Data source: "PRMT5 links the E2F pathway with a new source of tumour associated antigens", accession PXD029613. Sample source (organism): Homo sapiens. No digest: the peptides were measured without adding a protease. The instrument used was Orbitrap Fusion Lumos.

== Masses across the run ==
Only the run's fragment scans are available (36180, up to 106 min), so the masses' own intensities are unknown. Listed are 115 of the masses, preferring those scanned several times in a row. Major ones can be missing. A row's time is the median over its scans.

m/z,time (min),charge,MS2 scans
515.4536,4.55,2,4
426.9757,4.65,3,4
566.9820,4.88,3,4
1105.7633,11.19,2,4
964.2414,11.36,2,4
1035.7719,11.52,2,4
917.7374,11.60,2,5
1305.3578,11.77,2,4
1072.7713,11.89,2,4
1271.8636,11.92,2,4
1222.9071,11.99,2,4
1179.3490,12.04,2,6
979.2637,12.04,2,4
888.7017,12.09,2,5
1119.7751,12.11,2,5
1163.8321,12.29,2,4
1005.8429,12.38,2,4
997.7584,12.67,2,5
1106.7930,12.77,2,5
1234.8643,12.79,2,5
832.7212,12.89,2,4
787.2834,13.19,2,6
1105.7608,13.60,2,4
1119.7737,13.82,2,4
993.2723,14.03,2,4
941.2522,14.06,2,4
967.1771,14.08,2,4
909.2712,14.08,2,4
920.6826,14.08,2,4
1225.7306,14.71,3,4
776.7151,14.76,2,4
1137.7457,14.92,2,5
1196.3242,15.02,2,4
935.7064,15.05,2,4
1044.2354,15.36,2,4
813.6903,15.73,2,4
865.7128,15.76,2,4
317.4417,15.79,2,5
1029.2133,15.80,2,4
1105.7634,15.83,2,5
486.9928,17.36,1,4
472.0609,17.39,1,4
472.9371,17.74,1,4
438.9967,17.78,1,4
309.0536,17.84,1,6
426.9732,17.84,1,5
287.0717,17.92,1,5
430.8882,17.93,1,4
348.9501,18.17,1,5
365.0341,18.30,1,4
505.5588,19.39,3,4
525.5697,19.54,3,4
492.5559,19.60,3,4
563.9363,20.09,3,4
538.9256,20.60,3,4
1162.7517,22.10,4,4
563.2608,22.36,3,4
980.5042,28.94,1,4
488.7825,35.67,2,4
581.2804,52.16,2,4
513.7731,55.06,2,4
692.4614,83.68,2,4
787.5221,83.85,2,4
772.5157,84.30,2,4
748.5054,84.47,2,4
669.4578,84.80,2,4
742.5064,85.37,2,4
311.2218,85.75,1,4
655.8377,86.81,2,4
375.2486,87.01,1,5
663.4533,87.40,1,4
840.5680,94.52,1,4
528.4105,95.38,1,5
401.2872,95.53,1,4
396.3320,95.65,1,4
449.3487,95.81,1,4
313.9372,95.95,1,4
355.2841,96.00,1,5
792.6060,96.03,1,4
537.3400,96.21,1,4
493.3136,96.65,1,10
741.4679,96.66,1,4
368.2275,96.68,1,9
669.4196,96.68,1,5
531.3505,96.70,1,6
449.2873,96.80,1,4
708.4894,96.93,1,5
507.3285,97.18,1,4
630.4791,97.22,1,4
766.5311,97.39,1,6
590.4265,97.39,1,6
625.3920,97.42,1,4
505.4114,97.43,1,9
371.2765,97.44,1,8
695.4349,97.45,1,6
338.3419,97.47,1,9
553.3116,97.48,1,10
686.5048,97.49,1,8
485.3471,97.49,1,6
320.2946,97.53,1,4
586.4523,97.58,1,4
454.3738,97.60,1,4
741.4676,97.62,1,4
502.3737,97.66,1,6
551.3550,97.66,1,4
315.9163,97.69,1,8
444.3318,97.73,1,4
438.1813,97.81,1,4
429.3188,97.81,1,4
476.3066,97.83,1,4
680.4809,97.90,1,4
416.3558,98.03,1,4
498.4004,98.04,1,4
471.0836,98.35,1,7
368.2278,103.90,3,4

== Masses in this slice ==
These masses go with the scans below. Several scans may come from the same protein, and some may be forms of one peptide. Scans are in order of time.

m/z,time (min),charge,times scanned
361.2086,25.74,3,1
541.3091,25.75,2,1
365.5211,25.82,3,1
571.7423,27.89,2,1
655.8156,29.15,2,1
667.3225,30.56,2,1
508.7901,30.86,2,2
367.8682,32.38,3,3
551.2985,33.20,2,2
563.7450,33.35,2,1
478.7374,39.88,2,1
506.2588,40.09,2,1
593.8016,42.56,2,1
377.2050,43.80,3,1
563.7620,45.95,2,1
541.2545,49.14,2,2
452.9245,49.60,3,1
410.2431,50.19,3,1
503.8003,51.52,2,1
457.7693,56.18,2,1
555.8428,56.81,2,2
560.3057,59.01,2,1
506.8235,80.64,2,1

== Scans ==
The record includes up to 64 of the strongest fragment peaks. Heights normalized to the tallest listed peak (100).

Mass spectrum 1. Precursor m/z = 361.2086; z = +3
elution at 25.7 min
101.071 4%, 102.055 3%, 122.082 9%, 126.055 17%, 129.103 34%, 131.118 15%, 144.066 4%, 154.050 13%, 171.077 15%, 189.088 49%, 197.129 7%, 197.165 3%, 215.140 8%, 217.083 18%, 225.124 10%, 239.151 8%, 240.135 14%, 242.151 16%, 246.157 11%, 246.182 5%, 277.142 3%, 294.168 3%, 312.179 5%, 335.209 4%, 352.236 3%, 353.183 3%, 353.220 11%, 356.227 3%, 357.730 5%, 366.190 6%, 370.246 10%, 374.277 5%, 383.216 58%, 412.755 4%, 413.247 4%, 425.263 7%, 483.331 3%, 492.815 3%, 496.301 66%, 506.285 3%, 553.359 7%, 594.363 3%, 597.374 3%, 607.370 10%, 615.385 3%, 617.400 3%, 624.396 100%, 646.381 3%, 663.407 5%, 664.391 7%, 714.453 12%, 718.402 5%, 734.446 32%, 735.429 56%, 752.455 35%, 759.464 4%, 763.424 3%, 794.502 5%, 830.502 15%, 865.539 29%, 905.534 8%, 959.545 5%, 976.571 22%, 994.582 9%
Fragment ions:
- 246.157: y2 +RA
- 383.216: y3 +H
- 496.301: y4 +I
- 624.396: y5 +K
- 752.455: y6 +Q
- 865.539: y7 +L
- 994.582: y8 +E
- 217.083: b2 +SE
- 366.190: y3-17
- 607.370: y5-17
- 735.429: y6-17
- 976.571: y8-18
- 189.088: a2
- 242.151: internal LQ
- 294.168: internal HR
- 483.331: internal LQKI
- 101.071: imm(Q)
- 102.055: imm(E)
Proposed sequence: SELQKIHRA (prob. 0.99)
Likely interfering peptide: KLQPGSVKKV, charge 3, m/z 361.90; its peaks: y2 246.182, b3 370.246, y3 374.277, y6 617.400, y7 714.453

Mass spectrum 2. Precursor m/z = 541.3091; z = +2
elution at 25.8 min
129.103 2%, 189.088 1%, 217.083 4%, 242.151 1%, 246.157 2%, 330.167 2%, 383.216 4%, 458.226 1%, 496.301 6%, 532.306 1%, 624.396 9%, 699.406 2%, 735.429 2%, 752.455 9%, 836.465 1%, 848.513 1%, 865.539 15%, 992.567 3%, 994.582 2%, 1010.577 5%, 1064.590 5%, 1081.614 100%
Same neutral mass as scan 1, in a different charge state and at about the same time. Shared peaks include that scan's b2, y2, y3, y4, y5, y6, y7 and y8.
Fragment ions:
- 246.157: y2 +RA
- 383.216: y3 +H
- 496.301: y4 +I
- 624.396: y5 +K
- 752.455: y6 +Q
- 865.539: y7 +L
- 994.582: y8 +E
- 217.083: b2 +SE
- 330.167: b3 +L
- 458.226: b4 +Q
- 699.406: b6 +KI
- 836.465: b7 +H
- 992.567: b8 +R
- 735.429: y6-17
- 848.513: y7-17
- 189.088: a2
- 532.306: precursor-18^2+
- 1081.614: precursor
Proposed sequence: SELQKIHRA (prob. 0.99)

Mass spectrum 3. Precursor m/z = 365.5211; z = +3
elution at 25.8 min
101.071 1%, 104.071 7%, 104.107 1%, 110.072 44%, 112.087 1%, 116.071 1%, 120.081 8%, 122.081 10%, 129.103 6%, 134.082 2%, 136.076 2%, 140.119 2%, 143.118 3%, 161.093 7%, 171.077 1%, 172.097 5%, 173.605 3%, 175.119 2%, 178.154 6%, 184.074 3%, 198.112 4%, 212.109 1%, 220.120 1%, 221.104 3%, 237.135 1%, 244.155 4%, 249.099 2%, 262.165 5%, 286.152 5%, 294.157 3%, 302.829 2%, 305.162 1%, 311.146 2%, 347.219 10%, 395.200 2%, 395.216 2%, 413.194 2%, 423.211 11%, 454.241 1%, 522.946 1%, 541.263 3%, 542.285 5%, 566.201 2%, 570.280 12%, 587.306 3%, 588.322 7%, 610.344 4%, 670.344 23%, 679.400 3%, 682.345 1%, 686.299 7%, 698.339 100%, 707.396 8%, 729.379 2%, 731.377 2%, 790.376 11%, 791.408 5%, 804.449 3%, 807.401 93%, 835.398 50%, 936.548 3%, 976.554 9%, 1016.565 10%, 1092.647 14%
Fragment ions:
- 161.093: y2 +AA
- 286.152: b2 +RE
- 423.211: b3 +H
- 212.109: b3^2+
- 570.280: b4 +F
- 698.339: b5 +Q
- 835.398: b6 +H
- 395.216: a3
- 542.285: a4
- 670.344: a5
- 807.401: a6
- 237.135: internal HV
- 413.194: internal HFQ
- 101.071: imm(Q)
- 110.072: imm(H)
- 112.087: imm(R-17)
- 120.081: imm(F)
Proposed sequence: REHFQHVAA (prob. 0.99)

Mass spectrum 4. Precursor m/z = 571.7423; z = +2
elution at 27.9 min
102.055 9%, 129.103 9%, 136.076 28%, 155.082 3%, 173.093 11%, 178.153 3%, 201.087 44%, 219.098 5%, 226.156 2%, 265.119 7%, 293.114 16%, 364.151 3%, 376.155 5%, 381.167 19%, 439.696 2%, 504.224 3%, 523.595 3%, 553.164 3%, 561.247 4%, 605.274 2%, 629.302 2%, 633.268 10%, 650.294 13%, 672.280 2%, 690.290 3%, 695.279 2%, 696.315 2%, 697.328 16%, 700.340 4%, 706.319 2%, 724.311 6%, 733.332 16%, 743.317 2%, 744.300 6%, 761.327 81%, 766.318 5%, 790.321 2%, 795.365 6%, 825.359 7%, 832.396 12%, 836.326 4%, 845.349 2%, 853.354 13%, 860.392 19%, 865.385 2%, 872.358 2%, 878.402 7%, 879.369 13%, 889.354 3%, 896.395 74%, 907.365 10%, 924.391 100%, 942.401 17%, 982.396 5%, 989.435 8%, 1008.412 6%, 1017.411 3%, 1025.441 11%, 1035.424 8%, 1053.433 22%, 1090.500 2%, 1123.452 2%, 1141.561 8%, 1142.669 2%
Fragment ions:
- 219.098: y2 +EA
- 795.365: y6
- 942.401: y7 +M(ox)
- 201.087: b2 +AE
- 504.224: b4 +M(ox)R
- 633.268: b5 +E
- 761.327: b6 +Q
- 381.167: b6^2+
- 924.391: b7 +Y
- 1053.433: b8 +E
- 364.151: y3-18
- 878.402: y7-64
- 697.328: b6-64
- 743.317: b6-18
- 744.300: b6-17
- 860.392: b7-64
- 907.365: b7-17
- 989.435: b8-64
- 1035.424: b8-18
- 173.093: a2
- 605.274: a5
- 733.332: a6
- 896.395: a7
- 1025.441: a8
- 265.119: internal YE-28
- 293.114: internal YE
- 561.247: internal M(ox)REQ
- 102.055: imm(E)
- 136.076: imm(Y)
Proposed sequence: AEM(ox)REQYEA (prob. 0.99)

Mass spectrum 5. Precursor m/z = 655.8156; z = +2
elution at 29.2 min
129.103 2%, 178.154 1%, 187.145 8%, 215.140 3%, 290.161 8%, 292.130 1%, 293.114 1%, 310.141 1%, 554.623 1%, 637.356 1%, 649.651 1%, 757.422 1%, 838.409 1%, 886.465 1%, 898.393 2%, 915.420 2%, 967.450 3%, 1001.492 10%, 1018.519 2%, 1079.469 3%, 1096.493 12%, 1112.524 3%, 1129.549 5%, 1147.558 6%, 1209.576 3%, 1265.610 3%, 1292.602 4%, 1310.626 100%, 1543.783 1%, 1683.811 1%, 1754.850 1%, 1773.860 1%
Fragment ions:
- 310.141: y2 +QY
- 838.409: y6
- 967.450: y7 +E
- 1096.493: y8 +E
- 1209.576: y9 +L
- 215.140: b2 +TL
- 757.422: b6
- 886.465: b7 +E
- 1001.492: b8 +D
- 1129.549: b9 +Q
- 292.130: y2-18
- 293.114: y2-17
- 1079.469: y8-17
- 1112.524: b9-17
- 187.145: a2
- 1310.626: precursor
Proposed sequence: TLEERKEDQY (prob. 0.99)

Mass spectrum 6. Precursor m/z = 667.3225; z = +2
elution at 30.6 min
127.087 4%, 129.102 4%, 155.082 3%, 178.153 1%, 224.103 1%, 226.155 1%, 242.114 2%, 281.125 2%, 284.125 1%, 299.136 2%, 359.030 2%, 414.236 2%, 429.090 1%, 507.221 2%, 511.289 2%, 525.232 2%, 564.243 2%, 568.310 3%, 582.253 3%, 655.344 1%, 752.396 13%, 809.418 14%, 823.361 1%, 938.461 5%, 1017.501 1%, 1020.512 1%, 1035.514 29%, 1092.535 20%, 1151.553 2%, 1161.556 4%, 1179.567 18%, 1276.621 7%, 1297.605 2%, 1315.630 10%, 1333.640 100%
Fragment ions:
- 525.232: y5
- 582.253: y6 +G
- 1092.535: y11
- 1179.567: y12 +S
- 1276.621: y13 +P
- 155.082: b2 +GP
- 242.114: b3 +S
- 568.310: b6 +TPK
- 655.344: b7 +S
- 752.396: b8 +P
- 809.418: b9 +G
- 507.221: y5-18
- 564.243: y6-18
- 1161.556: y12-18
- 224.103: b3-18
- 127.087: a2
- 1333.640: precursor
- 414.236: internal STPK
- 511.289: internal PSTPK
Proposed sequence: GPSTPKSPGASNFS (prob. 0.99)

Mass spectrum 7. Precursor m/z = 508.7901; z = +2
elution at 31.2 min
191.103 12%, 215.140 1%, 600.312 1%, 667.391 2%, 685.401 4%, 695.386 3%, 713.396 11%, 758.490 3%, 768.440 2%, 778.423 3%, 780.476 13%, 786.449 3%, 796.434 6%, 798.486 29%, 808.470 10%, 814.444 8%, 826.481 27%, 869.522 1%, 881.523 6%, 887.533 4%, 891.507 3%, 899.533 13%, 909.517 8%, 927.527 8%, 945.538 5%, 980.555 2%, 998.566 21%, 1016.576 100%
Fragment ions:
- 191.103: y2 +TA
- 758.490: y7
- 887.533: y8 +E
- 600.312: b5
- 713.396: b6 +L
- 826.481: b7 +I
- 927.527: b8 +T
- 869.522: y8-18
- 695.386: b6-18
- 808.470: b7-18
- 909.517: b8-18
- 685.401: a6
- 798.486: a7
- 899.533: a8
- 1016.576: precursor
Proposed sequence: EERKGLITA (prob. 0.98)

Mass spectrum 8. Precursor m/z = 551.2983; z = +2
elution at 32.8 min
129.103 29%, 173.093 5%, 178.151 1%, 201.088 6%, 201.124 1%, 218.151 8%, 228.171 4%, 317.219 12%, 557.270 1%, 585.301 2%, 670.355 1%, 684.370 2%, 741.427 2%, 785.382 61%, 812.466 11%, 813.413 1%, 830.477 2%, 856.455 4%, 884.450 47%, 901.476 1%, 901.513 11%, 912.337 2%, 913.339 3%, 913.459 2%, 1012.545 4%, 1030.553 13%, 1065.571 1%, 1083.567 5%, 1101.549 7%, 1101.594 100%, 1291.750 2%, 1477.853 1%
Fragment ions:
- 218.151: y2 +KA
- 317.219: y3 +V
- 830.477: y7
- 901.513: y8 +A
- 1030.553: y9 +E
- 201.088: b2 +AE
- 557.270: b5 +AER
- 670.355: b6 +L
- 785.382: b7 +D
- 884.450: b8 +V
- 1012.545: b9 +K
- 201.124: y2-17
- 812.466: y7-18
- 173.093: a2
- 856.455: a8
- 1101.594: precursor
- 228.171: internal VK
Proposed sequence: AEAERLDVKA (prob. 0.99)

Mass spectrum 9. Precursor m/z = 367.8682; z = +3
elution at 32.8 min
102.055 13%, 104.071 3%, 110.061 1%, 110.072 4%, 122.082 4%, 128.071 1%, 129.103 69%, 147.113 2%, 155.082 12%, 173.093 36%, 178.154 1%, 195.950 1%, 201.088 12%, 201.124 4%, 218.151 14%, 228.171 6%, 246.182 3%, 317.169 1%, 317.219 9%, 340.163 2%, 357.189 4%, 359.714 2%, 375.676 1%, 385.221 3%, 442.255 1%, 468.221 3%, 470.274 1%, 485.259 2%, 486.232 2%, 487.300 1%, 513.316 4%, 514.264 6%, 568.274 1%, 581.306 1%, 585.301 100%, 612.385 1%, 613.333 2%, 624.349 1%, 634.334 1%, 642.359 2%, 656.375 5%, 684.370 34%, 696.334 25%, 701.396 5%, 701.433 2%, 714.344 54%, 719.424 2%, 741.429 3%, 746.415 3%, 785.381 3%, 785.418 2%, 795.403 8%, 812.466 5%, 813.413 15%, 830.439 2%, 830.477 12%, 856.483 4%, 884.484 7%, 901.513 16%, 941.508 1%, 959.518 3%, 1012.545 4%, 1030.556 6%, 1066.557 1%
The same neutral mass as scan 8, at another charge and at about the same time. The peaks in common include that scan's b2, b7, b9, y2, y3, y7, y8 and y9.
Fragment ions:
- 218.151: y2 +KA
- 317.219: y3 +V
- 701.433: y6 +RLD
- 830.477: y7 +E
- 901.513: y8 +A
- 1030.556: y9 +E
- 201.088: b2 +AE
- 785.381: b7
- 1012.545: b9 +VK
- 201.124: y2-17
- 812.466: y7-18
- 884.484: y8-17
- 442.255: y8-18^2+
- 173.093: a2
- 357.189: internal AER
- 385.221: internal RLD
- 470.274: internal AERL
- 486.232: internal EAER
- 514.264: internal ERLD
- 102.055: imm(E)
Proposed sequence: AEAERLDVKA (prob. 0.99)

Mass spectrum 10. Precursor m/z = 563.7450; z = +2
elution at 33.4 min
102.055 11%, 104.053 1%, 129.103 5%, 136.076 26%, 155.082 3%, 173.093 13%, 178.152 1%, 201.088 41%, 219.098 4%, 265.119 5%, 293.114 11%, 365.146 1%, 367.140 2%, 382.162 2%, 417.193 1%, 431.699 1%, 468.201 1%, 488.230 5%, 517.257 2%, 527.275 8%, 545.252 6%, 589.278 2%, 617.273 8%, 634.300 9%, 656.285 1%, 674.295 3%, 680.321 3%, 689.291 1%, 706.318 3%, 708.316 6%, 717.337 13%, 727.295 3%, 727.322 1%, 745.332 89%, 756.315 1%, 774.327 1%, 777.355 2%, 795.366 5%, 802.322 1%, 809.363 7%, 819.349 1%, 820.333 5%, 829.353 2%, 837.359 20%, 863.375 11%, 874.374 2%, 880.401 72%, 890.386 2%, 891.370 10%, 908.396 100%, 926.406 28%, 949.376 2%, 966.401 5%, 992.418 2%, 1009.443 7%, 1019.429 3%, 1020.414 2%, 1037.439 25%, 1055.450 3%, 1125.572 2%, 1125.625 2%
Against scan 4, the neutral mass is about 15.99 Da lighter. Recurring here: that scan's b2, y2 and y6. Shifted by that mass: scan 4's b4 to 488.230, b5 to 617.273, b6 to 745.332, b7 to 908.396, b8 to 1037.439.
Fragment ions:
- 219.098: y2 +EA
- 382.162: y3 +Y
- 795.366: y6 +REQ
- 926.406: y7 +M
- 1055.450: y8 +E
- 201.088: b2 +AE
- 488.230: b4 +MR
- 617.273: b5 +E
- 745.332: b6 +Q
- 908.396: b7 +Y
- 1037.439: b8 +E
- 777.355: y6-18
- 727.322: b6-18
- 890.386: b7-18
- 891.370: b7-17
- 1019.429: b8-18
- 1020.414: b8-17
- 173.093: a2
- 589.278: a5
- 717.337: a6
- 880.401: a7
- 1009.443: a8
- 265.119: internal YE-28
- 293.114: internal YE
- 417.193: internal EMR
- 545.252: internal MREQ
- 102.055: imm(E)
- 104.053: imm(M)
- 136.076: imm(Y)
Proposed sequence: AEMREQYEA (prob. 0.99)

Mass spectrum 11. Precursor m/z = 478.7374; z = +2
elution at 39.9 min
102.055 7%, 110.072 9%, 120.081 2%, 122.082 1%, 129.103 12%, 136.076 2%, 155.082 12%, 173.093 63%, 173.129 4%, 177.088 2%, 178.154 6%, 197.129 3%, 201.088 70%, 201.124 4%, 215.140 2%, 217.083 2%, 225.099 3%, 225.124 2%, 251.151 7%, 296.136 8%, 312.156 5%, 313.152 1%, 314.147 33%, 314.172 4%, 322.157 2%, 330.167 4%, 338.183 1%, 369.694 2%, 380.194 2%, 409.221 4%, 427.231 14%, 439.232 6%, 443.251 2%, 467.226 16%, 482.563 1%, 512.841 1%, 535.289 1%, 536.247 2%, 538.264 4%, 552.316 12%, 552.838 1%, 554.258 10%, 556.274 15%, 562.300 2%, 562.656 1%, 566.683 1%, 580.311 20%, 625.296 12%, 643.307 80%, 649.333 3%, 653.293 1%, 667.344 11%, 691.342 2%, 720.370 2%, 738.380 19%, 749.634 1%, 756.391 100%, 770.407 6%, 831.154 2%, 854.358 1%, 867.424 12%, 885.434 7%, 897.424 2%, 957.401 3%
Fragment ions:
- 177.088: y2 +SA
- 314.147: y3 +H
- 427.231: y4 +L
- 556.274: y5 +E
- 643.307: y6 +S
- 322.157: y6^2+
- 756.391: y7 +L
- 885.434: y8 +E
- 201.088: b2 +AE
- 314.172: b3 +L
- 867.424: b8
- 296.136: y3-18
- 409.221: y4-18
- 538.264: y5-18
- 625.296: y6-18
- 313.152: y6-18^2+
- 738.380: y7-18
- 369.694: y7-18^2+
- 173.093: a2
- 173.129: internal LS-28
- 201.124: internal LS
- 217.083: internal SE
- 225.099: internal HS
- 251.151: internal LH
- 312.156: internal ELS-18
- 330.167: internal ELS
- 338.183: internal LHS
- 380.194: internal ELH
- 443.251: internal LSEL
- 467.226: internal SELH
- 102.055: imm(E)
- 110.072: imm(H)
Proposed sequence: AELSELHSA (prob. 0.99)

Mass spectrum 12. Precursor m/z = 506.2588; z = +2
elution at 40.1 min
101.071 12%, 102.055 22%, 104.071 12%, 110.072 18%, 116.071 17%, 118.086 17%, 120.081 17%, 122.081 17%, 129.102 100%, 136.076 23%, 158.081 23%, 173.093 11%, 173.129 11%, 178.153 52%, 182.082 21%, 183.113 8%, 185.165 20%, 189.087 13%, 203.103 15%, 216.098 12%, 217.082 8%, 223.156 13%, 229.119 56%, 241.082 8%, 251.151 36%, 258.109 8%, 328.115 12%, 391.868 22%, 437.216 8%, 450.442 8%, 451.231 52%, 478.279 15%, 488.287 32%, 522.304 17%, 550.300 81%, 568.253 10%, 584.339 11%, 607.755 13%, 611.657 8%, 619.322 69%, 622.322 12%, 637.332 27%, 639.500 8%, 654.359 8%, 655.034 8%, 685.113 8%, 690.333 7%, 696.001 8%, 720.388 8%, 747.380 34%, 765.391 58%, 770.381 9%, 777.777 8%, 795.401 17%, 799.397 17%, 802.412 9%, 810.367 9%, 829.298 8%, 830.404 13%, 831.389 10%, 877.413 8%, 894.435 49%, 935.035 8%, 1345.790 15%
Fragment ions:
- 118.086: y1 +V
- 690.333: y6
- 251.151: b2 +HI
- 451.231: b4 +AE
- 550.300: b5 +V
- 637.332: b6 +S
- 765.391: b7 +Q
- 894.435: b8 +E
- 229.119: y2-18
- 619.322: b6-18
- 747.380: b7-18
- 877.413: b8-17
- 223.156: a2
- 522.304: a5
- 216.098: internal SQ
- 258.109: internal QE
- 101.071: imm(Q)
- 102.055: imm(E)
- 110.072: imm(H)
Proposed sequence: HIAEVSQEV (prob. 0.99)

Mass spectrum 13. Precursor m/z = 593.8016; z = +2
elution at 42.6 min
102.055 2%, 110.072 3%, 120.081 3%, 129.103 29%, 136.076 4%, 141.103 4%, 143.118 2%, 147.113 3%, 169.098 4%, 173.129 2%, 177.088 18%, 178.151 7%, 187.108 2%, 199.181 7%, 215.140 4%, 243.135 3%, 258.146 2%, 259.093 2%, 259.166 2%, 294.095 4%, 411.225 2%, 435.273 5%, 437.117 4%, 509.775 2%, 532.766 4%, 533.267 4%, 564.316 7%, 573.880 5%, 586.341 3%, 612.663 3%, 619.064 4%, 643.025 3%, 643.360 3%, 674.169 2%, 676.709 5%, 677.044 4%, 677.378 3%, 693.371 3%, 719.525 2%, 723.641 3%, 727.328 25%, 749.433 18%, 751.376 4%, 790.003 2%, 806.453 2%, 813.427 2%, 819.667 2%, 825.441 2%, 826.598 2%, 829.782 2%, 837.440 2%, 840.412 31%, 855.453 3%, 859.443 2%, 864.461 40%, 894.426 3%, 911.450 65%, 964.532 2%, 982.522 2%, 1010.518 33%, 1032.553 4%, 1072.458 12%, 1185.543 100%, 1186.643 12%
Fragment ions:
- 177.088: y2 +SA
- 258.146: b2 +KE
- 727.328: b6
- 840.412: b7 +I
- 911.450: b8 +A
- 1010.518: b9 +V
- 894.426: b8-17
- 982.522: a9
- 411.225: internal PEIA
- 102.055: imm(E)
Proposed sequence: KEENPEIAVSA (prob. 0.99)

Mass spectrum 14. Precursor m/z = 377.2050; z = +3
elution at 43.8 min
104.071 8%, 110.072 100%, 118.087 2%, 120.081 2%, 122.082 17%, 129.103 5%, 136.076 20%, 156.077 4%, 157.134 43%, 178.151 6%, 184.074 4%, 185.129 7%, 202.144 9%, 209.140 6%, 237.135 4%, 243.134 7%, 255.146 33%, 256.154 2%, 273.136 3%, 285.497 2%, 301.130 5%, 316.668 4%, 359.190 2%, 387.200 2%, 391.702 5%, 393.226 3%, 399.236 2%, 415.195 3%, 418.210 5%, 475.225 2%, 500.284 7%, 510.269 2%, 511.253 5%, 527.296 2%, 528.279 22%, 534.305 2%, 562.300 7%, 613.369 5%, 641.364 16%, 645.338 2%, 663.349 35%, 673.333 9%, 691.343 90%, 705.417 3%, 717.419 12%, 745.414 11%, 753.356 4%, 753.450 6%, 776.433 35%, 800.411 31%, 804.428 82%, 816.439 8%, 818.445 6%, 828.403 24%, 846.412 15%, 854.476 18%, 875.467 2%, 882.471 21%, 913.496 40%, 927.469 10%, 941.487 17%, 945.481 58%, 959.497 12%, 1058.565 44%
Fragment ions:
- 118.087: y1 +V
- 255.146: y2 +H
- 418.210: y3 +Y
- 816.439: y6 +REL
- 945.481: y7 +E
- 1058.565: y8 +L
- 185.129: b2 +AL
- 875.467: b7
- 237.135: y2-18
- 927.469: y7-18
- 157.134: a2
- 399.236: internal LER
- 415.195: internal ERE
- 528.279: internal LERE
- 562.300: internal RELY
- 110.072: imm(H)
- 136.076: imm(Y)
Proposed sequence: ALERELYHV (prob. 0.99)

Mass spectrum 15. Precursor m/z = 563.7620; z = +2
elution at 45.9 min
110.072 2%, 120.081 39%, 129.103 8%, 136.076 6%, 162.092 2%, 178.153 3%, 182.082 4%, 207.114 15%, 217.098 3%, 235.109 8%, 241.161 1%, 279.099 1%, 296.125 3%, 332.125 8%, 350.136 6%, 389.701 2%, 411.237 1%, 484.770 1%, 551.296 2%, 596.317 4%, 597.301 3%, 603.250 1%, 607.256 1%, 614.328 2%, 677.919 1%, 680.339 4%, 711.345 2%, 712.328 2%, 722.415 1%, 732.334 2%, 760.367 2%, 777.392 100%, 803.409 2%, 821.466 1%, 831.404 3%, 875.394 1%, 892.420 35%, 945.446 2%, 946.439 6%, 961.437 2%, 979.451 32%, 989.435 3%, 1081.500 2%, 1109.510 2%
Fragment ions:
- 182.082: y1 +Y
- 296.125: y2 +N
- 551.296: y4 +RV
- 680.339: y5 +E
- 777.392: y6 +P
- 892.420: y7 +D
- 979.451: y8 +S
- 235.109: b2 +FS
- 350.136: b3 +D
- 732.334: b6 +PER
- 831.404: b7 +V
- 945.446: b8 +N
- 279.099: y2-17
- 760.367: y6-17
- 875.394: y7-17
- 961.437: y8-18
- 217.098: b2-18
- 332.125: b3-18
- 207.114: a2
- 803.409: a7
- 596.317: internal PERVN
- 120.081: imm(F)
- 136.076: imm(Y)
Proposed sequence: FSDPERVNY (prob. 0.99)

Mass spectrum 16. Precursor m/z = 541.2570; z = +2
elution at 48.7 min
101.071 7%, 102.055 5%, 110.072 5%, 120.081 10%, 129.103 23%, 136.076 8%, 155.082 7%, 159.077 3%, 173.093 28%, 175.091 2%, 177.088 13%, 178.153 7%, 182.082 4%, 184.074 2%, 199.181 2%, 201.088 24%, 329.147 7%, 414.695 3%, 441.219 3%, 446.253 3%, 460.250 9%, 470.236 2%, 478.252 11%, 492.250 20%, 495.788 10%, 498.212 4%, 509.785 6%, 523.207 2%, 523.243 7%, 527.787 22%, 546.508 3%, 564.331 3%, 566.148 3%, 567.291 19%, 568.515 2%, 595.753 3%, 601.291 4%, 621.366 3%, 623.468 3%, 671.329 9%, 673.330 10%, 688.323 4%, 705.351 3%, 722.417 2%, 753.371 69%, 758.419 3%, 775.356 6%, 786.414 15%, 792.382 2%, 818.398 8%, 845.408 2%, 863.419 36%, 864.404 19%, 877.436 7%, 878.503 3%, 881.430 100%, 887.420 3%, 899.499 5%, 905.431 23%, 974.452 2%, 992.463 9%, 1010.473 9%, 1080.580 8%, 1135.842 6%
Fragment ions:
- 177.088: y2 +SA
- 567.291: y5 +RFS
- 753.371: y6 +W
- 881.430: y7 +Q
- 441.219: y7^2+
- 1010.473: y8 +E
- 201.088: b2 +AE
- 329.147: b3 +Q
- 671.329: b5 +WR
- 818.398: b6 +F
- 905.431: b7 +S
- 992.463: b8 +S
- 159.077: y2-18
- 863.419: y7-18
- 864.404: y7-17
- 887.420: b7-18
- 974.452: b8-18
- 173.093: a2
- 877.436: a7
- 101.071: imm(Q)
- 102.055: imm(E)
- 120.081: imm(F)
Proposed sequence: AEQWRFSSA (prob. 0.99)

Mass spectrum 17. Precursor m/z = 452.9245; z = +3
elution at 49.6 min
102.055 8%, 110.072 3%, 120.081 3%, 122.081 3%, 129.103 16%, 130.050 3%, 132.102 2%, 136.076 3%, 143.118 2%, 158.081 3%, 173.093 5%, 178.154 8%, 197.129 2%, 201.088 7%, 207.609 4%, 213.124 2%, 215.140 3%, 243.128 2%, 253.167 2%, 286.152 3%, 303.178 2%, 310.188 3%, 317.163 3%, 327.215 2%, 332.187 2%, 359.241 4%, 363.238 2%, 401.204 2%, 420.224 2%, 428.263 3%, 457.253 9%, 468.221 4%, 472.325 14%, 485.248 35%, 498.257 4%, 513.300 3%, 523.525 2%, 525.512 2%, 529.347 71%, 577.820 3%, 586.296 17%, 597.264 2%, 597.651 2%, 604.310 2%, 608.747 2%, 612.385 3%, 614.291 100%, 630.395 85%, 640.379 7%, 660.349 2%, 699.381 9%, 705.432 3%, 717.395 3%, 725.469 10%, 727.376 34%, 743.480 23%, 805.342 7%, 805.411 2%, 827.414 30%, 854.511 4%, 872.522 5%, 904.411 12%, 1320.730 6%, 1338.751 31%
Fragment ions:
- 359.241: y3 +RLA
- 472.325: y4 +L
- 529.347: y5 +G
- 630.395: y6 +T
- 743.480: y7 +L
- 872.522: y8 +E
- 286.152: b2 +RE
- 207.609: b3^2+ +Q
- 485.248: b4 +A
- 243.128: b4^2+
- 614.291: b5 +E
- 727.376: b6 +L
- 577.820: b10^2+
- 612.385: y6-18
- 725.469: y7-18
- 363.238: y7-18^2+
- 854.511: y8-18
- 468.221: b4-17
- 597.264: b5-17
- 457.253: a4
- 586.296: a5
- 699.381: a6
- 173.093: internal AE-28
- 197.129: internal LT-18
- 201.088: internal AE
- 215.140: internal LT
- 327.215: internal GLR
- 401.204: internal ELTG
- 428.263: internal TGLR
- 102.055: imm(E)
Proposed sequence: REQAELTGLRLA (prob. 0.99)

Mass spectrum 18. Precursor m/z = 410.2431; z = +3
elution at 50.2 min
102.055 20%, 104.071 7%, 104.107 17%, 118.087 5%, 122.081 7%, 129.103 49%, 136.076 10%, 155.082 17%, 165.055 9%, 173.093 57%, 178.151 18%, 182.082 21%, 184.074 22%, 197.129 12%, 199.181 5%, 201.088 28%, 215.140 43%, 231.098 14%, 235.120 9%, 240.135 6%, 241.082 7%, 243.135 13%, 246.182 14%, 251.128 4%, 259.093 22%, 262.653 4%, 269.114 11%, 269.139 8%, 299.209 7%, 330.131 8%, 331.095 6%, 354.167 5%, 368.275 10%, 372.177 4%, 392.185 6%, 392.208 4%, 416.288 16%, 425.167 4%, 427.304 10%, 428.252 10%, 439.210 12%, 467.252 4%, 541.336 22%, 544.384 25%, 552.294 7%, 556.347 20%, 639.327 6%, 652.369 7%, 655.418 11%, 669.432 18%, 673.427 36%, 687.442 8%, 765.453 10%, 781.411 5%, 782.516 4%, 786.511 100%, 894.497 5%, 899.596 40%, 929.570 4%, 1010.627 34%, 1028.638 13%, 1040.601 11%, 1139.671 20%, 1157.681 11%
Fragment ions:
- 118.087: y1 +V
- 246.182: y2 +K
- 416.288: y4 +GL
- 544.384: y5 +K
- 673.427: y6 +E
- 786.511: y7 +L
- 899.596: y8 +I
- 1028.638: y9 +E
- 1157.681: y10 +E
- 201.088: b2 +AE
- 330.131: b3 +E
- 655.418: y6-18
- 1010.627: y9-18
- 1139.671: y10-18
- 173.093: a2
- 215.140: internal EI-28
- 231.098: internal EE-28
- 241.082: internal EE-18
- 243.135: internal EI
- 259.093: internal EE
- 299.209: internal KGL
- 354.167: internal EEI-18
- 372.177: internal EEI
- 427.304: internal KGLK
- 428.252: internal LEKG
- 102.055: imm(E)
Proposed sequence: AEEILEKGLKV (prob. 0.99)

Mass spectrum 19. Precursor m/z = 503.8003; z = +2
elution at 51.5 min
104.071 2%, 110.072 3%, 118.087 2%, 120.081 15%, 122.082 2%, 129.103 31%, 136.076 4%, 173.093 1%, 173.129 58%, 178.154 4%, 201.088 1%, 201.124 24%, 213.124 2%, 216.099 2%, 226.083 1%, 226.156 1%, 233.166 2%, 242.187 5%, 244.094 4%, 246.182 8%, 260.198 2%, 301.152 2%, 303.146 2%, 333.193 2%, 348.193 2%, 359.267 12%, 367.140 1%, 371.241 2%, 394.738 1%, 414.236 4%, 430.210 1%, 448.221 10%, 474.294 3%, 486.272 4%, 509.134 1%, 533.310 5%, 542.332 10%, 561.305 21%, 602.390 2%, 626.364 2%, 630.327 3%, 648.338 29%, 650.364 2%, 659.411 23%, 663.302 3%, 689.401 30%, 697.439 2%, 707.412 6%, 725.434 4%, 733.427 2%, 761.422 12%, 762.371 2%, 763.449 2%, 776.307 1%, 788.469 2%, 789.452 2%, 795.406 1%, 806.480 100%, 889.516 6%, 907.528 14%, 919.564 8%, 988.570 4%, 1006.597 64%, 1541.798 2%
Fragment ions:
- 118.087: y1 +V
- 246.182: y2 +K
- 359.267: y3 +I
- 474.294: y4 +D
- 602.390: y5 +K
- 659.411: y6 +G
- 806.480: y7 +F
- 919.564: y8 +L
- 201.124: b2 +SL
- 348.193: b3 +F
- 533.310: b5 +GK
- 648.338: b6 +D
- 761.422: b7 +I
- 889.516: b8 +K
- 788.469: y7-18
- 789.452: y7-17
- 394.738: y7-18^2+
- 630.327: b6-18
- 173.129: a2
- 733.427: a7
- 1006.597: precursor
- 242.187: internal IK
- 301.152: internal GKD
- 333.193: internal FGK
- 414.236: internal GKDI
- 448.221: internal FGKD
- 120.081: imm(F)
Proposed sequence: SLFGKDIKV (prob. 0.99)

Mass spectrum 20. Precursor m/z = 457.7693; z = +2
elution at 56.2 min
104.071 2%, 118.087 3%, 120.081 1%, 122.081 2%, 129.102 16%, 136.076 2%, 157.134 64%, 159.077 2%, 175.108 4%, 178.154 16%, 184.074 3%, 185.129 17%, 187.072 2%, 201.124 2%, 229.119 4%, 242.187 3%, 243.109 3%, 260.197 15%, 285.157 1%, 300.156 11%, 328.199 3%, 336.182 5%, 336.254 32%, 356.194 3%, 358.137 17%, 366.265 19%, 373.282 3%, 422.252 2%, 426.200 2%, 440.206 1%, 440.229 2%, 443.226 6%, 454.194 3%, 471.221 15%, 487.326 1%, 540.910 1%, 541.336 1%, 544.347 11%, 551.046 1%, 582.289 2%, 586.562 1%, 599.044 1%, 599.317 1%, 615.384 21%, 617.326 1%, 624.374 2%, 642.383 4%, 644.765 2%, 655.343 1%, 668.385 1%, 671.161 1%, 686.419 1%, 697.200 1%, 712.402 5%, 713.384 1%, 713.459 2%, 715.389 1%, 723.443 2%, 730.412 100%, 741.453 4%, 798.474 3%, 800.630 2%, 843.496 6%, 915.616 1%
Fragment ions:
- 260.197: y2 +KL
- 373.282: y3 +I
- 487.326: y4 +N
- 544.347: y5 +G
- 615.384: y6 +A
- 730.412: y7 +D
- 843.496: y8 +L
- 422.252: y8^2+
- 185.129: b2 +AL
- 300.156: b3 +D
- 655.343: b7
- 242.187: y2-18
- 712.402: y7-18
- 713.384: y7-17
- 157.134: a2
- 159.077: internal DA-28
- 187.072: internal DA
- 201.124: internal LD-28
- 229.119: internal LD
- 243.109: internal AGN
- 285.157: internal GNI
- 356.194: internal AGNI
- 358.137: internal DAGN
Proposed sequence: ALDAGNIKL (prob. 0.99)

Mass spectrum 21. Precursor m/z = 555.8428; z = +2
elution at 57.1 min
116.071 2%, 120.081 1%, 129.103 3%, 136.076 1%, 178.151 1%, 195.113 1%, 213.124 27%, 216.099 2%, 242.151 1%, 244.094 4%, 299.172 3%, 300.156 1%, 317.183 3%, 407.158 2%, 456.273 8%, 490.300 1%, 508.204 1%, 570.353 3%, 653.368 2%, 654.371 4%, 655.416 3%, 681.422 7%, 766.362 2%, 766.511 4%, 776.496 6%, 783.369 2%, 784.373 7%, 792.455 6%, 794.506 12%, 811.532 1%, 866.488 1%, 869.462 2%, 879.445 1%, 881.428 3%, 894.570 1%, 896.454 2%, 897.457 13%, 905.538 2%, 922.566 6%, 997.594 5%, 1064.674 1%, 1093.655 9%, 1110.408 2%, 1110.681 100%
Fragment ions:
- 317.183: y3 +QGL
- 655.416: y6 +PKI
- 456.273: b3 +RLW
- 681.422: b5 +PK
- 794.506: b6 +I
- 922.566: b7 +Q
- 490.300: b8^2+ +G
- 299.172: y3-18
- 300.156: y3-17
- 776.496: b6-18
- 905.538: b7-17
- 766.511: a6
- 894.570: a7
- 1110.681: precursor
Proposed sequence: RLWPKIQGL (prob. 0.99)
Likely interfering peptide: NEYTKFIPP, charge 2, m/z 554.79; its peaks: y1 116.071, y2 213.124, b2 244.094, b3 407.158, b4 508.204, b6 783.369, b7 896.454

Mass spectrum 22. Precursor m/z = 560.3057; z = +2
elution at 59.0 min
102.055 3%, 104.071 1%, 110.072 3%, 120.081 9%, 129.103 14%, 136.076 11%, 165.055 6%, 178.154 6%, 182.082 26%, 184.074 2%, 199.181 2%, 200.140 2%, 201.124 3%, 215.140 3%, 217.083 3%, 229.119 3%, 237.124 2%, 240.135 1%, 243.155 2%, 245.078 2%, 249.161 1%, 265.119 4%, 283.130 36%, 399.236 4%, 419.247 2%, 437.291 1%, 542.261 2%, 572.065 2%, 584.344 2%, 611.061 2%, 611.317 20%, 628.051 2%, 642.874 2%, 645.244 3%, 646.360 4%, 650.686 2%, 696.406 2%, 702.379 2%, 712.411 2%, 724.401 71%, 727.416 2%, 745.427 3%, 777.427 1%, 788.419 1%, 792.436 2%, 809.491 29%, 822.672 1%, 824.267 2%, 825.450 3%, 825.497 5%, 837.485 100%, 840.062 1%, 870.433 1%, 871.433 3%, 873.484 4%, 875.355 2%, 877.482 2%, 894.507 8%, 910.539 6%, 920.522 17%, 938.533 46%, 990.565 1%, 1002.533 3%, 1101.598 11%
Fragment ions:
- 182.082: y1 +Y
- 283.130: y2 +T
- 877.482: y7
- 399.236: b3 +IER
- 611.317: b5 +PD
- 724.401: b6 +L
- 837.485: b7 +I
- 419.247: b7^2+
- 938.533: b8 +T
- 265.119: y2-18
- 240.135: b4-17^2+
- 920.522: b8-18
- 215.140: a2
- 696.406: a6
- 809.491: a7
- 910.539: a8
- 201.124: internal DL-28
- 229.119: internal DL
- 102.055: imm(E)
- 136.076: imm(Y)
Proposed sequence: IERPDLITY (prob. 0.99)

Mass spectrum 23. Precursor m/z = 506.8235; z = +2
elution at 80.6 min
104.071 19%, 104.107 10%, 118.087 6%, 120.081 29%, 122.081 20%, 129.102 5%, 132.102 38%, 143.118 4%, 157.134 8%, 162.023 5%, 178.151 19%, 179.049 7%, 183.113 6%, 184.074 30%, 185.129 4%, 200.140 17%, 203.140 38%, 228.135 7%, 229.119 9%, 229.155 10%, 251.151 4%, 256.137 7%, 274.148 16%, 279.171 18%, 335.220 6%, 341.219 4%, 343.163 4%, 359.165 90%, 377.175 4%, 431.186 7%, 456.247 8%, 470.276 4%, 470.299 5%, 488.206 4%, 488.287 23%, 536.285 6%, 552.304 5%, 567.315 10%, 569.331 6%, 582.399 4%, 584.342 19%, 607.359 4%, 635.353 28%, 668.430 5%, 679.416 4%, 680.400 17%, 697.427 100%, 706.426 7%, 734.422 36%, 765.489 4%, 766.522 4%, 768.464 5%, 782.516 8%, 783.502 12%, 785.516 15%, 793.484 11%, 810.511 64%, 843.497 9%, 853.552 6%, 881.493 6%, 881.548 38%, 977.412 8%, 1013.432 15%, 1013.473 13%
Fragment ions:
- 132.102: y1 +L
- 203.140: y2 +A
- 470.299: b4
- 584.342: b5 +N
- 697.427: b6 +L
- 810.511: b7 +L
- 881.548: b8 +A
- 185.129: y2-18
- 567.315: b5-17
- 679.416: b6-18
- 680.400: b6-17
- 793.484: b7-17
- 782.516: a7
- 853.552: a8
- 341.219: internal NLL
- 343.163: internal LDN
- 456.247: internal LLDN
Proposed sequence: KLLDNLLAL (prob. 0.99)

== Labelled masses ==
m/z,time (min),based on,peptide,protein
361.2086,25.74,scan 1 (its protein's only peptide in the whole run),SELQKIHRA,ANKRD20A8P (or a close relative) (rests on one peptide)
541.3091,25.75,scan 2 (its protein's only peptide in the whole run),SELQKIHRA,ANKRD20A8P (or a close relative) (rests on one peptide)
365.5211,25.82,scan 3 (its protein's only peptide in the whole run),REHFQHVAA,ADNP (rests on one peptide)
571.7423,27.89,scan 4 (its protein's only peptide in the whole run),AEM(ox)REQYEA,"KRT15 (or a close relative), a contaminant (rests on one peptide)"
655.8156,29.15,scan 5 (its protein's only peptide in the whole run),TLEERKEDQY,BLVRA (rests on one peptide)
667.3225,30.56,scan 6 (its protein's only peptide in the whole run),GPSTPKSPGASNFS,USP15 (rests on one peptide)
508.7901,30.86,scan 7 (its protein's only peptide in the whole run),EERKGLITA,GALNT6 (rests on one peptide)
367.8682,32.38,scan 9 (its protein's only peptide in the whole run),AEAERLDVKA,EIF5 (rests on one peptide)
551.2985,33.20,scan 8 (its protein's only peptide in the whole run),AEAERLDVKA,EIF5 (rests on one peptide)
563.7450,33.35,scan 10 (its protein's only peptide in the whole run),AEMREQYEA,"KRT15 (or a close relative), a contaminant (rests on one peptide)"
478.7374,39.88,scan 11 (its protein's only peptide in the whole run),AELSELHSA,MCC (rests on one peptide)
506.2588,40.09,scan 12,HIAEVSQEV,STXBP1
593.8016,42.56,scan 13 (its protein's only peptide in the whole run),KEENPEIAVSA,STK39 (rests on one peptide)
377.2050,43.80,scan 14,ALERELYHV,POLR2A
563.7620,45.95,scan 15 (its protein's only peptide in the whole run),FSDPERVNY,ESRP1 (rests on one peptide)
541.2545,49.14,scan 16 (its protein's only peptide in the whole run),AEQWRFSSA,TYSND1 (rests on one peptide)
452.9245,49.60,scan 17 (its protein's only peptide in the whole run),REQAELTGLRLA,PGAM5 (rests on one peptide)
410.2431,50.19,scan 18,AEEILEKGLKV,RPL11
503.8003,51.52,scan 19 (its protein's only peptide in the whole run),SLFGKDIKV,GRAMD2A (rests on one peptide)
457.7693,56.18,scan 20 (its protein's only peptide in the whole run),ALDAGNIKL,PRPF40B (rests on one peptide)
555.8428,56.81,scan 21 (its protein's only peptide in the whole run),RLWPKIQGL,DDIT4 (rests on one peptide)
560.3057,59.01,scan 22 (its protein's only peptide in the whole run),IERPDLITY,ABLIM1 (rests on one peptide)
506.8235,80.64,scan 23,KLLDNLLAL,XPO5